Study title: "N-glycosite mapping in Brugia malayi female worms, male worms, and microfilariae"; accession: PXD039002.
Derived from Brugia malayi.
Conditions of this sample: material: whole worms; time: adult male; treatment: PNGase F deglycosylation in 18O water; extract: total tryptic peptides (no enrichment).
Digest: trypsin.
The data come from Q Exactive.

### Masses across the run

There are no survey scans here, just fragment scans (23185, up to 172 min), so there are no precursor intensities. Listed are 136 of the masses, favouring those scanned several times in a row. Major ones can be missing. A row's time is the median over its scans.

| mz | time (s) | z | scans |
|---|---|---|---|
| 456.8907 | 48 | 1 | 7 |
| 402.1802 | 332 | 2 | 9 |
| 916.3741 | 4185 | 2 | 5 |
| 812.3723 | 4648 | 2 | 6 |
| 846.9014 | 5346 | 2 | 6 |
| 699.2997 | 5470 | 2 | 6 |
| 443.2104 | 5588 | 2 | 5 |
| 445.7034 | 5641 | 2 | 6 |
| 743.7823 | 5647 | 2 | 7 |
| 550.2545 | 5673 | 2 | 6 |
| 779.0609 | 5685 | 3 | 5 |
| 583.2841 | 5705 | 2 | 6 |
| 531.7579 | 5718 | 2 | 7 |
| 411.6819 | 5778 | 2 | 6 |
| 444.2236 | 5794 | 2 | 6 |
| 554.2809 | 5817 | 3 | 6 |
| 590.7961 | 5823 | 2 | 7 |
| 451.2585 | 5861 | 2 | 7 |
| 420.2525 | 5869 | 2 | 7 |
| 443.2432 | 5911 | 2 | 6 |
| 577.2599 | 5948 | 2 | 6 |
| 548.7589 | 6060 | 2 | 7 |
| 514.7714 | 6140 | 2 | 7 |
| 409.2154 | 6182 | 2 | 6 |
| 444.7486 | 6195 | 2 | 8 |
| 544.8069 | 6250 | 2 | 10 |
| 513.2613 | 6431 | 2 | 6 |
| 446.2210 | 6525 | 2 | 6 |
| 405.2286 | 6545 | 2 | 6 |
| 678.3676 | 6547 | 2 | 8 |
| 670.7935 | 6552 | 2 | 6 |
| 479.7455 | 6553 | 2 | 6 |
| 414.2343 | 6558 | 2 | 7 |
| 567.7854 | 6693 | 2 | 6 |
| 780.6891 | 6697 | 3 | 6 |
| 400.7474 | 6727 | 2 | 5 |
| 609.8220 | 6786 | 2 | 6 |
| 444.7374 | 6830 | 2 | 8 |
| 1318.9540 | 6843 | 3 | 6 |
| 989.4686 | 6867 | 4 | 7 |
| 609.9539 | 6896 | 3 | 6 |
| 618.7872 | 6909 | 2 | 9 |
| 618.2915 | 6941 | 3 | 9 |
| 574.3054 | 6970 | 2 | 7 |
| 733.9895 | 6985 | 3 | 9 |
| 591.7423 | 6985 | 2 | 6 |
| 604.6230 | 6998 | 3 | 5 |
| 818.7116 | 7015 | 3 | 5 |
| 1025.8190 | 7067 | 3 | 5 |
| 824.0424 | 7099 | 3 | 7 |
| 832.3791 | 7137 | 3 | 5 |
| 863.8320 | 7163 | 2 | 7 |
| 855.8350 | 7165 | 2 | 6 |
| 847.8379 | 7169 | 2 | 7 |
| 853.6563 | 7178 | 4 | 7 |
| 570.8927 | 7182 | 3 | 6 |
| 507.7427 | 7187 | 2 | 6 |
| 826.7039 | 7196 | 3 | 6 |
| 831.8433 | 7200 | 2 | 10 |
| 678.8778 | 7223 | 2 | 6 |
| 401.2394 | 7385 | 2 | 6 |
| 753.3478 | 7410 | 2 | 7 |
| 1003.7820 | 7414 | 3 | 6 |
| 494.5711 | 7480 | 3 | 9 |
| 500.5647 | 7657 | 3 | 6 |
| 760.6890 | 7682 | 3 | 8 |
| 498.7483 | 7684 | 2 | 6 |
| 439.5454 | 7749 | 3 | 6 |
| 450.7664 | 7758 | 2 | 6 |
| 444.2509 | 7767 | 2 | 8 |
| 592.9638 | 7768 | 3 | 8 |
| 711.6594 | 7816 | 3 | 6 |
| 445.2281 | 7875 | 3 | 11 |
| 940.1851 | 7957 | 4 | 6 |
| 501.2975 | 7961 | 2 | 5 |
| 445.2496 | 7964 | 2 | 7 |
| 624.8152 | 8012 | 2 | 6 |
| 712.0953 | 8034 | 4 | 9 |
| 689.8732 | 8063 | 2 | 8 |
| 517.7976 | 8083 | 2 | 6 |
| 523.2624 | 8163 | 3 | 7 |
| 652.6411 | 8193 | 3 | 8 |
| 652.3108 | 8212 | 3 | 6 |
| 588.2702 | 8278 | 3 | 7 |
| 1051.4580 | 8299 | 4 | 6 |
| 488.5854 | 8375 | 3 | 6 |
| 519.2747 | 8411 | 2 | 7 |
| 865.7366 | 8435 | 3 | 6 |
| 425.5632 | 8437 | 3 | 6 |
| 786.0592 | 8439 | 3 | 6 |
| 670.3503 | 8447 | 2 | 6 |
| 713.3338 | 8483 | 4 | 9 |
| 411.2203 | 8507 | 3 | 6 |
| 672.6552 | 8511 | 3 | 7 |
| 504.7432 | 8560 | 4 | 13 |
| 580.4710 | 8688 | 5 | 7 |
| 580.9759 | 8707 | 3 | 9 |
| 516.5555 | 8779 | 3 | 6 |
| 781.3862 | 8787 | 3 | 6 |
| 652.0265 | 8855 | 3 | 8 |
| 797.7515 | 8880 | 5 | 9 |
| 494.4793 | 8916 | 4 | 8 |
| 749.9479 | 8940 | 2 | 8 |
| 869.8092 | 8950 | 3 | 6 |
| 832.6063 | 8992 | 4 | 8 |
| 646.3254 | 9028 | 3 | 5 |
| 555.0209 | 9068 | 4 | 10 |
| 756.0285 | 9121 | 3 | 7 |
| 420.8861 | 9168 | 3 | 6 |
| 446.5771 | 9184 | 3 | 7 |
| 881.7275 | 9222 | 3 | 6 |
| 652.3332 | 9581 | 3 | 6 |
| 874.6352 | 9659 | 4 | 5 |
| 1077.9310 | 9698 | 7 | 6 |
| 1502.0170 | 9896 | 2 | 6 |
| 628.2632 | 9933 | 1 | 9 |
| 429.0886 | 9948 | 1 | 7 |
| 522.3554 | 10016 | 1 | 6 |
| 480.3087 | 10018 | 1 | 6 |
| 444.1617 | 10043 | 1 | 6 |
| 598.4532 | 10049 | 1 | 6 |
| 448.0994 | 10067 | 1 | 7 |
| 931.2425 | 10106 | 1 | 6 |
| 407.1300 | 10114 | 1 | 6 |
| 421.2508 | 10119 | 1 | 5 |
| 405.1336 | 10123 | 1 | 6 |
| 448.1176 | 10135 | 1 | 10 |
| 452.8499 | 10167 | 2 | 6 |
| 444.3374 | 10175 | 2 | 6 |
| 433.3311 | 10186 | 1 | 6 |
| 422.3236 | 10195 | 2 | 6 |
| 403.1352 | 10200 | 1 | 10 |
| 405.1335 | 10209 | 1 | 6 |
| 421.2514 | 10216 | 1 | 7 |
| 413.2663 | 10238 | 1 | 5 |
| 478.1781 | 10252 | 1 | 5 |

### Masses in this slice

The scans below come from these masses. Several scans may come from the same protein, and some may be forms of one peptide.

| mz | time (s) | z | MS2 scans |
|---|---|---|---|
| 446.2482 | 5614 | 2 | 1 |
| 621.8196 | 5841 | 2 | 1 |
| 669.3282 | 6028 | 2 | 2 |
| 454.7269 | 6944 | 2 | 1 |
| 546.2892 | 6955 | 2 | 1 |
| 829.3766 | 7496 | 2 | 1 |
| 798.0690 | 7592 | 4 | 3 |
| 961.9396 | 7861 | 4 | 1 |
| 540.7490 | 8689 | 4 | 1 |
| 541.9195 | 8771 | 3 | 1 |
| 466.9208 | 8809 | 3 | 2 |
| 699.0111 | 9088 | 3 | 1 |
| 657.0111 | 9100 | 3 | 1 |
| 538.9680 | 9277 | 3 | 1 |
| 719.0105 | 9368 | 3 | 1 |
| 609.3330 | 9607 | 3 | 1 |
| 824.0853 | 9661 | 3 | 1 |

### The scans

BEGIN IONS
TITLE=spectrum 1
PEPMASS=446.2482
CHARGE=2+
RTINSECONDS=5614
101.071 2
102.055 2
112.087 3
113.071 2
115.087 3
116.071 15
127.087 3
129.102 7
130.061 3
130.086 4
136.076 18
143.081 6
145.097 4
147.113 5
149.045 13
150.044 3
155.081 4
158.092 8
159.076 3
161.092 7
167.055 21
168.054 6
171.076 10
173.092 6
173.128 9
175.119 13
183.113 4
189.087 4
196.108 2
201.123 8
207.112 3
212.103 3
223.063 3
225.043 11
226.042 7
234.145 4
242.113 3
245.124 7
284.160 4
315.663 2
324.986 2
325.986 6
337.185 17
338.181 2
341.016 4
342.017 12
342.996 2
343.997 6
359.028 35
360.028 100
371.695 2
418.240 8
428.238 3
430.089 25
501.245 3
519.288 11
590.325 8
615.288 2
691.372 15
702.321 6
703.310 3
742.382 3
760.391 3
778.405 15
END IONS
Peak annotations:
337.185 y7-H2O 2+
691.372 y7
778.405 y8
175.119 y1
519.288 y5
173.128 a2
590.325 y6
158.092 y1-NH3
201.123 b2
418.240 y4
245.124 y2-NH3
284.160 b3-H2O
183.113 b2-H2O
112.087 immonium R-NH3
760.391 y8-H2O
Putative peptide: ISTATGVSR
P(correct): 0.99

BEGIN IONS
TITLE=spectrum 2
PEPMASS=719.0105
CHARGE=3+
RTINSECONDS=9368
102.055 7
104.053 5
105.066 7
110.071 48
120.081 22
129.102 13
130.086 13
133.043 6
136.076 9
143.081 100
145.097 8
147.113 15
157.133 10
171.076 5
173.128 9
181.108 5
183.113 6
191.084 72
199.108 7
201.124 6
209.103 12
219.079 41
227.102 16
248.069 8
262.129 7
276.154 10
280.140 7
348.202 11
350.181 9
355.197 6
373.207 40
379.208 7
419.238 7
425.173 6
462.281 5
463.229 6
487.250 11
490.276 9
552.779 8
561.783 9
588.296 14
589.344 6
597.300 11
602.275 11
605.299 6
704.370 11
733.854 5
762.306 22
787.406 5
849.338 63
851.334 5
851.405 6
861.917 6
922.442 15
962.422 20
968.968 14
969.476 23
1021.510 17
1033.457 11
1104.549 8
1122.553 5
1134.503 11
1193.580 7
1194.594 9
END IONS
Peak annotations:
143.081 internal AA
191.084 a2
849.338 y7
110.071 immonium H
219.079 b2
373.207 y3
969.476 y18 2+ M+1
762.306 y6
962.422 y8
1021.510 b10
227.102 internal PE
922.442 b9
147.113 y1
588.296 b12-H2O 2+
968.968 y18 2+
129.102 y1-H2O
130.086 y1-NH3
209.103 internal HA
602.275 y5
1033.457 y9
1134.503 y10
348.202 internal PLH
487.250 y4
597.300 b12 2+
276.154 y2
561.783 b11 2+
173.128 internal VT-CO
490.276 internal PLHAA
1104.549 b11-H2O
248.069 internal SC(+57.02)
552.779 b11-H2O 2+
280.140 internal HAA
419.238 internal PLHA
379.208 internal HAAV
199.108 internal PE-CO
102.055 immonium E
589.344 internal PLHAAV
861.917 y16 2+
201.124 internal VT
183.113 internal VT-H2O
425.173 y7 2+
463.229 internal DPLH
133.043 immonium C(cam)
851.405 b8
355.197 y3-H2O
104.053 immonium M
1122.553 b11
181.108 internal HA-CO
Putative peptide: SMVDPLHAAVTAISC(+57.02)DNPEK
P(correct): 0.99

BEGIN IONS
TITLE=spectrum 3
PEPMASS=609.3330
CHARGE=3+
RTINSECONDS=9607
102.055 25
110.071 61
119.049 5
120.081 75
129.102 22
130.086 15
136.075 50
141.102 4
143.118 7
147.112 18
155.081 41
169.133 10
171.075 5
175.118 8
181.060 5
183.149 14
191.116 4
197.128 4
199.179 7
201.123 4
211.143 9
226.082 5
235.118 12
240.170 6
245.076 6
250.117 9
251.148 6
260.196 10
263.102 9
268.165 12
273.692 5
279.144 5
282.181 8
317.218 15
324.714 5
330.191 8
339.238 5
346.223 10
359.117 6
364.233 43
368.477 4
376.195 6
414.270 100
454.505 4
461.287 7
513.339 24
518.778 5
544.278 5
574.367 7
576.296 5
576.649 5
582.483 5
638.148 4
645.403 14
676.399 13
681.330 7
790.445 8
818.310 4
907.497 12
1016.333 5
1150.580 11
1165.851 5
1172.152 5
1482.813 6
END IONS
Peak annotations:
414.270 y4
120.081 immonium F
110.071 immonium H
136.075 immonium Y
364.233 b3
155.081 internal PG
102.055 immonium E
513.339 y5
129.102 y1-H2O
147.112 y1
317.218 y3
130.086 y1-NH3
645.403 b6
183.149 internal PI-CO
676.399 y6
235.118 internal HP
268.165 internal PGL
907.497 b8
1150.580 b10
169.133 internal VP-CO
260.196 y2
346.223 b3-H2O
211.143 internal PI
263.102 internal FD
282.181 internal PIA
330.191 y6-NH3 2+
790.445 y7
574.367 b5
199.179 a2
461.287 b4
245.076 internal DE
359.117 internal DEN
251.148 internal IH
544.278 internal PIAFD
518.778 b9 2+
197.128 internal VP
Putative peptide: LIHPIAFDENYVPGLK
P(correct): 0.99

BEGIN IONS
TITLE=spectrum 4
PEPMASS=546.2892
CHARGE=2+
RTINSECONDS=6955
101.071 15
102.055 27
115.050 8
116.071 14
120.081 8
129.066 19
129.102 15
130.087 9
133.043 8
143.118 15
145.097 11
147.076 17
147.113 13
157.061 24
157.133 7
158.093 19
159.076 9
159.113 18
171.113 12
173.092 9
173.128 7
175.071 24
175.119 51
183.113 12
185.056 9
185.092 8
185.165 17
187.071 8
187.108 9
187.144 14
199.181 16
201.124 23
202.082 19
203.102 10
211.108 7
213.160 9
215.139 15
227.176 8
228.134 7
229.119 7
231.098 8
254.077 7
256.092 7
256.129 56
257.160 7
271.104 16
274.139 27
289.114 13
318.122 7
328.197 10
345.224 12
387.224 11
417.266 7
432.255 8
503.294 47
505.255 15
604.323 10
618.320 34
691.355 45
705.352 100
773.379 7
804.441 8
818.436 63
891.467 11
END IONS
Peak annotations:
705.352 y7
818.436 y8
256.129 b3-H2O
175.119 y1
503.294 y5
618.320 y6
274.139 b3
157.061 b2-H2O
175.071 b2
201.124 internal LS
158.093 y1-NH3
159.113 internal SV-CO
147.076 a2
185.165 internal VL-CO
143.118 internal AV-CO
171.113 internal AV
183.113 internal LS-H2O
345.224 y3
387.224 b4
328.197 y3-NH3
187.108 internal SV
159.076 internal AS
213.160 internal VL
187.071 internal DA
432.255 y4
173.128 internal LS-CO
257.160 y2-NH3
Putative peptide: SSVLSDASAVR
P(correct): 0.99

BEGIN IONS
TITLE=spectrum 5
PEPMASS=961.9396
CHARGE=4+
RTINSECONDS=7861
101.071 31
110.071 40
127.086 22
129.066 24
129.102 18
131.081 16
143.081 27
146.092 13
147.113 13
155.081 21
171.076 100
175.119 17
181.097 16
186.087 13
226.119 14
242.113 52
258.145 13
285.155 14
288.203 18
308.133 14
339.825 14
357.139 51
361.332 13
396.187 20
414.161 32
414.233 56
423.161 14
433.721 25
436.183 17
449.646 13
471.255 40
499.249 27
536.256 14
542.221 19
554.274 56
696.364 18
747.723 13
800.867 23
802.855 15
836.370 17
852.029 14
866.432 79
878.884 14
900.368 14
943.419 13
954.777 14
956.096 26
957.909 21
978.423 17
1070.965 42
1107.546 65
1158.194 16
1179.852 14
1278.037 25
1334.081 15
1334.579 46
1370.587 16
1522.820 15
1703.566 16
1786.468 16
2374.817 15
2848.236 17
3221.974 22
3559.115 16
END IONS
Peak annotations: no assignments
Putative peptide: no confident match

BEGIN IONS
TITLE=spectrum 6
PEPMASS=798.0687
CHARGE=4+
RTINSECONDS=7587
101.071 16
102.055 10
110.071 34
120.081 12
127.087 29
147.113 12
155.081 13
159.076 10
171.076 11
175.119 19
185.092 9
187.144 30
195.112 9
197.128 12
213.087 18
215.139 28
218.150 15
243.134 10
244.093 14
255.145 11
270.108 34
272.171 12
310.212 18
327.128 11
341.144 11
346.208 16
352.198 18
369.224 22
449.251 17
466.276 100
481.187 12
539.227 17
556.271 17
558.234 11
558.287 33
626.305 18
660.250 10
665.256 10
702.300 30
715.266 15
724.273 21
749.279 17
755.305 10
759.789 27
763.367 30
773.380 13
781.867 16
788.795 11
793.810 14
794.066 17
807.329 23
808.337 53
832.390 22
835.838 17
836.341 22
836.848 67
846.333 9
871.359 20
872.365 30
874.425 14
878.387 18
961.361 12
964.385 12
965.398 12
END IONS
Peak annotations: no assignments
Putative peptide: no peptide assigned

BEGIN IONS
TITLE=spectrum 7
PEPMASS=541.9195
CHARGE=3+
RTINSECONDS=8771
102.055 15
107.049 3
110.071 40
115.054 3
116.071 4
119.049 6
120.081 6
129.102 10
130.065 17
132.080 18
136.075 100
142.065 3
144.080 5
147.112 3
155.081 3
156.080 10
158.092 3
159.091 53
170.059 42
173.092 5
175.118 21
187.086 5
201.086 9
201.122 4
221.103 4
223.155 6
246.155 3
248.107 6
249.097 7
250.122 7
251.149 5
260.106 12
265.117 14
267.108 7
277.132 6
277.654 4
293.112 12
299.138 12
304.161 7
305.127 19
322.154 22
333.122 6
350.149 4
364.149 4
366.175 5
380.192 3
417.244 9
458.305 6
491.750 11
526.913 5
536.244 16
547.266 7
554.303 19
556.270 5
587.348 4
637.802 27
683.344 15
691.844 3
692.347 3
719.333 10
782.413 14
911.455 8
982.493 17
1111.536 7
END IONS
Peak annotations:
136.075 immonium Y
159.091 immonium W
110.071 immonium H
637.802 y10 2+
322.154 a2
175.118 y1
554.303 y4
982.493 y8
536.244 prec-NH3 3+
683.344 y5
102.055 immonium E
265.117 internal YE-CO
782.413 y6
293.112 internal YE
491.750 y8 2+
719.333 y11 2+
417.244 y3
201.086 internal EA
911.455 y7
304.161 y2
1111.536 y9
249.097 internal EH-H2O
547.266 y9-H2O 2+
267.108 internal EH
223.155 internal HI-CO
173.092 internal EA-CO
366.175 internal VEH
556.270 y9 2+
251.149 internal HI
277.654 y4 2+
350.149 b2
364.149 internal YEA
380.192 internal EHI
158.092 y1-NH3
Putative peptide: WYYEAEVEHIER
P(correct): 0.99

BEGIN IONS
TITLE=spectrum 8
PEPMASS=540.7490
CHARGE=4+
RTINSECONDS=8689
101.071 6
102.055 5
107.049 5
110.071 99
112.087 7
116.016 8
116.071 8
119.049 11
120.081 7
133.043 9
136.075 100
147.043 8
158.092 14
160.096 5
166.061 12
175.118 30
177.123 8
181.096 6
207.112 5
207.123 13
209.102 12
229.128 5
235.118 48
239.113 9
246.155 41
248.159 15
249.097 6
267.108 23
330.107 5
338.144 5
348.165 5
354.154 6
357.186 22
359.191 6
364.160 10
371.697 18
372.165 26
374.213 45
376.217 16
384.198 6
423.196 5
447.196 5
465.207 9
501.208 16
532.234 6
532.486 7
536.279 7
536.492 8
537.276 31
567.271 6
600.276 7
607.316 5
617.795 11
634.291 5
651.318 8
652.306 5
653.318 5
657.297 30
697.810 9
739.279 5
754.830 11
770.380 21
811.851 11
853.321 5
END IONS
Peak annotations:
136.075 immonium Y
110.071 immonium H
235.118 internal PH
374.213 y3
246.155 y2
537.276 y4
657.297 b6
175.118 y1
372.165 b3
267.108 internal HE
357.186 y3-NH3
770.380 b7
501.208 b4
158.092 y1-NH3
207.123 internal PH-CO
209.102 internal AH
754.830 b13 2+
811.851 b14 2+
617.795 b11 2+
364.160 internal PHE
697.810 b12 2+
239.113 internal HE-CO
465.207 internal PHET
133.043 immonium C(cam)
651.318 y5
600.276 b5
112.087 immonium R-NH3
249.097 internal HE-H2O
567.271 b10 2+
354.154 b3-H2O
101.071 immonium Q
338.144 internal AHE
634.291 y5-NH3
207.112 a2
423.196 internal HEVG
739.279 internal PHETC(+57.02)N
229.128 y2-NH3
102.055 immonium E
Putative peptide: YAHEVGIPHETC(+57.02)NNYQAR at M+1
P(correct): 0.99

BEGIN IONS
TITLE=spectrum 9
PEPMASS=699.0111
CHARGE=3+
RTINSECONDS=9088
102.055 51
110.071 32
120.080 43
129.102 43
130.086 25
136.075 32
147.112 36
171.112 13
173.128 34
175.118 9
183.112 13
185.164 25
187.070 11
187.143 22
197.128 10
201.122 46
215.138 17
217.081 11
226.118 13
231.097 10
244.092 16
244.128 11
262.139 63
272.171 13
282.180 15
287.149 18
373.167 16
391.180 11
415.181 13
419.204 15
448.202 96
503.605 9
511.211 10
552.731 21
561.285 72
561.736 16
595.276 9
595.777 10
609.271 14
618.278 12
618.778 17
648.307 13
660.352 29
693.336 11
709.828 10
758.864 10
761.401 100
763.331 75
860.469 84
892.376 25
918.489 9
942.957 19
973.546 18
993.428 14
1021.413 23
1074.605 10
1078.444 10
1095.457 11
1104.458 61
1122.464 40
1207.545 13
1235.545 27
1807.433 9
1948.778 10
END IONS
Peak annotations:
761.401 y7
448.202 y4
860.469 y8
763.331 b6
561.285 y5
262.139 y2
1104.458 b9-H2O
102.055 immonium E
201.122 internal VT
129.102 y1-H2O
120.080 immonium F
1122.464 b9
147.112 y1
173.128 internal VT-CO
660.352 y6
1235.545 b10
130.086 y1-NH3
892.376 b7
1021.413 b8
187.143 internal TL-CO
552.731 b9-H2O 2+
973.546 y9
287.149 b2-NH3
618.778 b10 2+ M+1
215.138 internal TL
561.736 b9 2+
373.167 y3-H2O
244.092 internal DQ
419.204 b3
609.271 b10-H2O 2+
993.428 a8
415.181 internal LGED
183.112 internal VT-H2O
171.112 internal LG
648.307 b5
618.278 b10 2+
187.070 internal GE
693.336 prec-NH3 3+
217.081 internal TD
391.180 y3
244.128 y2-H2O
511.211 b8 2+
709.828 b12-NH3 2+
231.097 internal ET
758.864 b13-H2O 2+
1074.605 y10
197.128 internal TL-H2O
Putative peptide: FRDQTDEETLVTVLGEDK
P(correct): 0.99

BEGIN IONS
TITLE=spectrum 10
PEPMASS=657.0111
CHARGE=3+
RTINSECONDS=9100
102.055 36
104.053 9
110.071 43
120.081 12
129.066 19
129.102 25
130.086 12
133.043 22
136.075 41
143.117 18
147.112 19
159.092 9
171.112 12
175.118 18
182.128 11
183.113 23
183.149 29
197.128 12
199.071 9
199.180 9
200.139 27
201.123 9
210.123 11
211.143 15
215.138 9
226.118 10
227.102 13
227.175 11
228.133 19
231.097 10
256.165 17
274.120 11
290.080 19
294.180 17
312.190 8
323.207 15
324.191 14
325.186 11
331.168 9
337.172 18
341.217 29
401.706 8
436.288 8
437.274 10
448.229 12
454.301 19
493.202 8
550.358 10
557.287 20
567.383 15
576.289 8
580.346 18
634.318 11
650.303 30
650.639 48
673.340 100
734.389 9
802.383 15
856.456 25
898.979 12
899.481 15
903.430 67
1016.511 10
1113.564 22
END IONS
Peak annotations:
673.340 y5
903.430 y7
102.055 immonium E
183.149 internal PL-CO
341.217 b3
200.139 a2
856.456 b7
133.043 immonium C(cam)
1113.564 y9
557.287 y9 2+
290.080 internal C(+57.02)E
228.133 b2
454.301 b4
337.172 y5 2+
175.118 y1
294.180 internal PLT-H2O
567.383 b5
211.143 internal PL
323.207 b3-H2O
802.383 y6
324.191 b3-NH3
227.102 internal EP
197.128 internal LT-H2O
448.229 y3
274.120 internal IC(+57.02)
227.175 internal LL
210.123 b2-H2O
1016.511 y8
437.274 b4-NH3
226.118 internal PQ
231.097 internal TE
550.358 b5-NH3
199.180 internal LL-CO
159.092 immonium W
215.138 internal LT
312.190 internal PLT
576.289 y4
436.288 b4-H2O
Putative peptide: QVLLIC(+57.02)EPLTEPQSWR
P(correct): 0.99

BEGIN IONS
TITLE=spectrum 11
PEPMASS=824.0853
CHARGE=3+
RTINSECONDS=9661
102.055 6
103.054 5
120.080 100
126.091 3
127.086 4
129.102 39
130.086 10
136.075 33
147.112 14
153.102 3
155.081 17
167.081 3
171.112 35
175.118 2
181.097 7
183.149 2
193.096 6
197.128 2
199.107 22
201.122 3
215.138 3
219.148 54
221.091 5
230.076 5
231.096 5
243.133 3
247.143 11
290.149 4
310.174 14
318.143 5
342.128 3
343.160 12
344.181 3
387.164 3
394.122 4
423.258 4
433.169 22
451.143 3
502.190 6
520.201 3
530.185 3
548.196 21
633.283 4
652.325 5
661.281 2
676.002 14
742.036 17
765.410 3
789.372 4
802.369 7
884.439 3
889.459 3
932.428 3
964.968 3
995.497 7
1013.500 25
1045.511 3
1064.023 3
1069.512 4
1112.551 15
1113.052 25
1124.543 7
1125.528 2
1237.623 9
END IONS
Peak annotations:
120.080 immonium F
219.148 a2
129.102 y1-H2O
171.112 internal PT-CO
136.075 immonium Y
1113.052 y19 2+ M+1
1013.500 y17 2+
199.107 internal PT
433.169 internal PGYD
548.196 internal PGYDD
742.036 y19 3+
155.081 internal PG
1112.551 y19 2+
147.112 y1
310.174 y2
343.160 internal IND
247.143 b2
130.086 y1-NH3
1237.623 y10
995.497 y8
1124.543 y9
181.097 internal PT-H2O
193.096 internal GY-CO
102.055 immonium E
318.143 internal PGY
230.076 internal ND
221.091 internal GY
652.325 y5
231.096 internal ET
127.086 internal PG-CO
394.122 internal YDD
423.258 y3
964.968 y16 2+
215.138 internal LE-CO
344.181 internal LET
765.410 y6
1064.023 y18 2+
243.133 internal LE
451.143 internal GYDD
661.281 internal PGYDDL
197.128 internal VP
Putative peptide: FVPTPGYDDLKLETEINDLYK
P(correct): 0.99

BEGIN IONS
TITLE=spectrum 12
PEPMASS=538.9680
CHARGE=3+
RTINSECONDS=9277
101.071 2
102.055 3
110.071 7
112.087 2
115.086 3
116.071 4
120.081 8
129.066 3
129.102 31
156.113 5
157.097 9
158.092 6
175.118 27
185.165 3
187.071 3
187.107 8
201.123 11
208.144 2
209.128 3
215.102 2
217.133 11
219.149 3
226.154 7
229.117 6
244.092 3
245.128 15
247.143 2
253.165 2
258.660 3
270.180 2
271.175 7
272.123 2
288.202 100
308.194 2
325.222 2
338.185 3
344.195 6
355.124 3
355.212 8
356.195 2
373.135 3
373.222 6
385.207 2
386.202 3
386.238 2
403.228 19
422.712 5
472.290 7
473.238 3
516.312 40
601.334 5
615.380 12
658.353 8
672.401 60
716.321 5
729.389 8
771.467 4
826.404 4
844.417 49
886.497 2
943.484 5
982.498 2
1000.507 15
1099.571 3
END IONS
Peak annotations:
288.202 y2
672.401 y6
844.417 b8
516.312 y4
129.102 internal VG-CO
175.118 y1
403.228 y3
245.128 internal PF
1000.507 b10
615.380 y5
201.123 internal VE-CO
217.133 internal PF-CO
157.097 internal VG
729.389 b7
658.353 b6
120.081 immonium F
355.212 b3-H2O
187.107 internal DV-CO
271.175 y2-NH3
472.290 b4
226.154 b2
229.117 internal VE
158.092 y1-NH3
344.195 internal PFV
373.222 b3
601.334 b5
943.484 b9
422.712 b8 2+
771.467 y7
826.404 b8-H2O
219.149 internal FV-CO
187.071 internal EG
373.135 internal EGAD
1099.571 b11
102.055 immonium E
386.202 y3-NH3
244.092 internal GAD
209.128 b2-NH3
473.238 internal PFVE
258.660 y4 2+
129.066 internal GA
215.102 internal DV
886.497 y8
982.498 b10-H2O
247.143 internal FV
272.123 internal DVG
101.071 internal GA-CO
385.207 internal GVLD
308.194 y5 2+
112.087 immonium R-NH3
356.195 b3-NH3
208.144 b2-H2O
386.238 y7 2+
270.180 internal GVL
Putative peptide: KPFVEGADVGVLDIR
P(correct): 0.99

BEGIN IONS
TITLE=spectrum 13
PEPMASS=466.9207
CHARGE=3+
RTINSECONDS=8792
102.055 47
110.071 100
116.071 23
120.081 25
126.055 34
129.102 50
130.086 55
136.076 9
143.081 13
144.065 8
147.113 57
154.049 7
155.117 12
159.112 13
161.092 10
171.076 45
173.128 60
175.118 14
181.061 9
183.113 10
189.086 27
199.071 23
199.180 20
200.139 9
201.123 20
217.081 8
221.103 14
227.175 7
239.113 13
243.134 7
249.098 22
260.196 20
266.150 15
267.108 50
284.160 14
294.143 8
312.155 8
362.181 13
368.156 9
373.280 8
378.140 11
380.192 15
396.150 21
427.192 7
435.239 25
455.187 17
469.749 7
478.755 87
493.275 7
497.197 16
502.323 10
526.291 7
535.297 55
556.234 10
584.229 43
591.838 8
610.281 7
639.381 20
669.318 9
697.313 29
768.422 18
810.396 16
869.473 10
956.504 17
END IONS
Peak annotations:
110.071 immonium H
478.755 y8 2+
173.128 internal SI-CO
147.113 y1
130.086 y1-NH3
535.297 y9 2+
129.102 y1-H2O
267.108 internal EH
102.055 a1
189.086 a2
435.239 y7 2+
199.071 b2-H2O
249.098 internal EH-H2O
396.150 internal EHE
639.381 y5
199.180 internal IL-CO
260.196 y2
201.123 internal SI
768.422 y6
455.187 internal STEH
956.504 y8
497.197 internal TEHE
380.192 internal HEI
362.181 internal HEI-H2O
239.113 internal EH-CO
378.140 internal EHE-H2O
502.323 y4
183.113 internal SI-H2O
869.473 y7
368.156 internal TEH
373.280 y3
591.838 y10 2+
217.081 b2
312.155 b3-H2O
526.291 y9-H2O 2+
493.275 internal HEIL
227.175 internal IL
469.749 y8-H2O 2+
243.134 internal EI
Putative peptide: ESILSTEHEILK
P(correct): 0.99

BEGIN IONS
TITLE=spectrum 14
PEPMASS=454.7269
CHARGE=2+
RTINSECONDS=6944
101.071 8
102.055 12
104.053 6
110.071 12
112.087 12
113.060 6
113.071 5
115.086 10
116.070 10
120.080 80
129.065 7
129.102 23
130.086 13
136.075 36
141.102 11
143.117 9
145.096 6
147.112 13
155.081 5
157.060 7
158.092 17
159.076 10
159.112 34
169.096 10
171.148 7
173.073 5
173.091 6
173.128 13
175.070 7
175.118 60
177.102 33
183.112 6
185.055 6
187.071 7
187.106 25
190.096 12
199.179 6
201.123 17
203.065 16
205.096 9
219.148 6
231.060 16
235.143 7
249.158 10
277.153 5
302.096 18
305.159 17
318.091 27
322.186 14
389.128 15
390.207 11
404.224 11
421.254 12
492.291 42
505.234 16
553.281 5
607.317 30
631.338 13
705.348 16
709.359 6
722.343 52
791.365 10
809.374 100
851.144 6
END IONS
Peak annotations:
809.374 y7
120.080 immonium F
175.118 y1
722.343 y6
492.291 y4
159.112 a2
607.317 y5
318.091 internal SDD
187.106 b2
302.096 internal DDA
158.092 y1-NH3
305.159 y2-NH3
231.060 internal DD
203.065 internal SD
389.128 internal SDDA
322.186 y2
421.254 y3
112.087 immonium R-NH3
404.224 y3-NH3
791.365 y7-H2O
169.096 b2-H2O
159.076 internal DA-CO
175.070 internal SD-CO
187.071 internal DA
185.055 internal SD-H2O
Putative peptide: VSDDAVFR
P(correct): 0.99

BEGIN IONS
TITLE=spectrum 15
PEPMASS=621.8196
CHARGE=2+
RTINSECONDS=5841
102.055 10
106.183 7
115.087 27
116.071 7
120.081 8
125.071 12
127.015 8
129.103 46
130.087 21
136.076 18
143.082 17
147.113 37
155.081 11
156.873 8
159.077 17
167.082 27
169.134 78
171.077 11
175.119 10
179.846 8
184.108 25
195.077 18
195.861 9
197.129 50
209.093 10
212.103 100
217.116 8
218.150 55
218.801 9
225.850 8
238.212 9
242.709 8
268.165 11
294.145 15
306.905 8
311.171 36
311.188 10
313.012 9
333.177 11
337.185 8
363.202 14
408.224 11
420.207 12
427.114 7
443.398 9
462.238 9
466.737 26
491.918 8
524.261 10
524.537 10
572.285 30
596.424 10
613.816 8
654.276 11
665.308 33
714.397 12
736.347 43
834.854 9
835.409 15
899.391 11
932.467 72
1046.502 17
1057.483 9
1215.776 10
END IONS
Peak annotations:
212.103 internal PN
169.134 a2
932.467 y10
218.150 y2
197.129 b2
129.103 y1-H2O
736.347 y8
147.113 y1
311.171 b3
665.308 y7
572.285 y12 2+
466.737 y10 2+
184.108 internal PN-CO
130.087 y1-NH3
159.077 internal AS
1046.502 y11
294.145 b3-NH3
835.409 y9
420.207 y4
333.177 y3
408.224 b4
268.165 internal PVA
Putative peptide: VPNPVASGTSDAK
P(correct): 0.99

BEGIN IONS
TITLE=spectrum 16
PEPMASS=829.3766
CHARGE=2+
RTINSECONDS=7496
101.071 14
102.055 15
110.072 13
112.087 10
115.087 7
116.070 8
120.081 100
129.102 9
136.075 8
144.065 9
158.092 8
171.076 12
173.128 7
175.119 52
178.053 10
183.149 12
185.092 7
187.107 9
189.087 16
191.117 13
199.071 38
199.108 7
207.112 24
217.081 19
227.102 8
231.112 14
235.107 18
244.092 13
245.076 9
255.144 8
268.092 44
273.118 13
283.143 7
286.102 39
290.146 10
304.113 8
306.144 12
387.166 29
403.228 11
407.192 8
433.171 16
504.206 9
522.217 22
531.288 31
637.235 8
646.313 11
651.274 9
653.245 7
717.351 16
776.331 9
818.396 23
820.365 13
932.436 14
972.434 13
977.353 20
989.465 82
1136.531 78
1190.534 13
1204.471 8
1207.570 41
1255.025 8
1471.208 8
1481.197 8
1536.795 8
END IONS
Peak annotations:
120.081 immonium F
989.465 y9
1136.531 y10
175.119 y1
1207.570 y11
286.102 b3-H2O
199.071 b2-H2O
531.288 y4
207.112 internal SF-CO
818.396 y7
522.217 b5
217.081 b2
235.107 internal SF
433.171 b4-H2O
717.351 y6
189.087 a2
932.436 y8
101.071 immonium Q
820.365 prec-H2O 2+
1190.534 y11-NH3
972.434 y9-NH3
244.092 internal DQ
273.118 y2-NH3
306.144 internal SFA
403.228 y3
646.313 y5
290.146 y2
112.087 immonium R-NH3
504.206 b5-H2O
651.274 b6-H2O
304.113 b3
158.092 y1-NH3
407.192 internal TSFA
Putative peptide: DTSFAFGNTADQLDR
P(correct): 0.99

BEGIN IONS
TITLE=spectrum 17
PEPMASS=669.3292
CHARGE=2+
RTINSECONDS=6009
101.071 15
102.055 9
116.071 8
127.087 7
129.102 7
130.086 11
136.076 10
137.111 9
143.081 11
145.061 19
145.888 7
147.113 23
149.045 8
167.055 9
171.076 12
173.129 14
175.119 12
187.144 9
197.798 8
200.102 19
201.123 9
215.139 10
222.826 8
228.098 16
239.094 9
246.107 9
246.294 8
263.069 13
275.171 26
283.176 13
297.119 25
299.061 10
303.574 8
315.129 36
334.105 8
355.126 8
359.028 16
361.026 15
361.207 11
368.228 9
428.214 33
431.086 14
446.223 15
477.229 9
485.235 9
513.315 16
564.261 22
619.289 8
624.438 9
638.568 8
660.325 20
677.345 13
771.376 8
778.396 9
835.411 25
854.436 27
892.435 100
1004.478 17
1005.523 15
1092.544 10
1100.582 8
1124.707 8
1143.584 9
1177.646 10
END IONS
Peak annotations:
892.435 y10
315.129 b4-H2O
428.214 b5-H2O
275.171 y3
835.411 y9
147.113 y1
564.261 y6
660.325 prec-H2O 2+
145.061 b2
228.098 b3-H2O
446.223 b5
1005.523 y11
677.345 y7
130.086 y1-NH3
1092.544 y12
215.139 internal TI
246.107 b3
477.229 y5
778.396 y8
187.144 internal TI-CO
485.235 b6-H2O
201.123 y2-NH3
129.102 y1-H2O
Putative peptide: SGTSIGGTISSDGAK
P(correct): 0.99

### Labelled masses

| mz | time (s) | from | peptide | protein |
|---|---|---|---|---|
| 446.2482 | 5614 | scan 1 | ISTATGVSR | Major sperm protein (A0A7I4KRB8) |
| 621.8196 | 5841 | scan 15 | VPNPVASGTSDAK | Major sperm protein (A0A7I4KRB8) |
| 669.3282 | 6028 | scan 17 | SGTSIGGTISSDGAK | Major sperm protein (A0A7I4KRB8) |
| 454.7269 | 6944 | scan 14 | VSDDAVFR | Bm6398, isoform b (A0A0J9XUJ1) |
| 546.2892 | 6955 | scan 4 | SSVLSDASAVR | Major sperm protein (A0A7I4KRB8) |
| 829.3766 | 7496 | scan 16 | DTSFAFGNTADQLDR | Major sperm protein (A0A7I4KRB8) |
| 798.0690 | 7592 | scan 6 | unlabelled | - |
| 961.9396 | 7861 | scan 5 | unlabelled | - |
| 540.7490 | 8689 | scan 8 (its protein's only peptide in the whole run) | YAHEVGIPHETC(+57.02)NNYQAR at M+1 | CPZ-1 (rests on one peptide) |
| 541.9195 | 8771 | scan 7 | WYYEAEVEHIER | Bma-unc-68 |
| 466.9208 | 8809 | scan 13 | ESILSTEHEILK | Major sperm protein (A0A7I4KRB8) |
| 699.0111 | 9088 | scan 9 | FRDQTDEETLVTVLGEDK | Bma-unc-68 |
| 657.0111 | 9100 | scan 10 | QVLLIC(+57.02)EPLTEPQSWR | Bm6398, isoform b (A0A0J9XUJ1) |
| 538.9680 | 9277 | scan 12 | KPFVEGADVGVLDIR | Major sperm protein (A0A7I4KRB8) |
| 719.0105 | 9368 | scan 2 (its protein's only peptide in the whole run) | SMVDPLHAAVTAISC(+57.02)DNPEK | Triokinase/FMN cyclase (A0A0H5SDC7) (rests on one peptide) |
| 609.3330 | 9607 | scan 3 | LIHPIAFDENYVPGLK | Bma-unc-68 |
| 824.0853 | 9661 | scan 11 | FVPTPGYDDLKLETEINDLYK | Major sperm protein (A0A7I4KRB8) |

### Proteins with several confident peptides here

- Scans 1, 4, 11, 12, 13, 15, 16 and 17: 8 peptides of Major sperm protein (Bm8272, A0A7I4KRB8). These scans cover residues 92-106, 145-165, 168-179, 309-323, 350-371, 401-411 and 494-508 of its 545 residues.
- Scans 3, 7 and 9: 3 peptides of BMA-UNC-68, isoform i; BMA-UNC-68, isoform j (Bma-unc-68, A0A1P6C3Y0). These scans cover residues 659-670, 1945-1960 and 4739-4756 of its 5034 residues.
- Scans 10 and 14: 2 peptides of Bm6398, isoform b (Bm6398, A0A0J9XUJ1). These scans cover residues 740-755 and 831-838 of its 840 residues.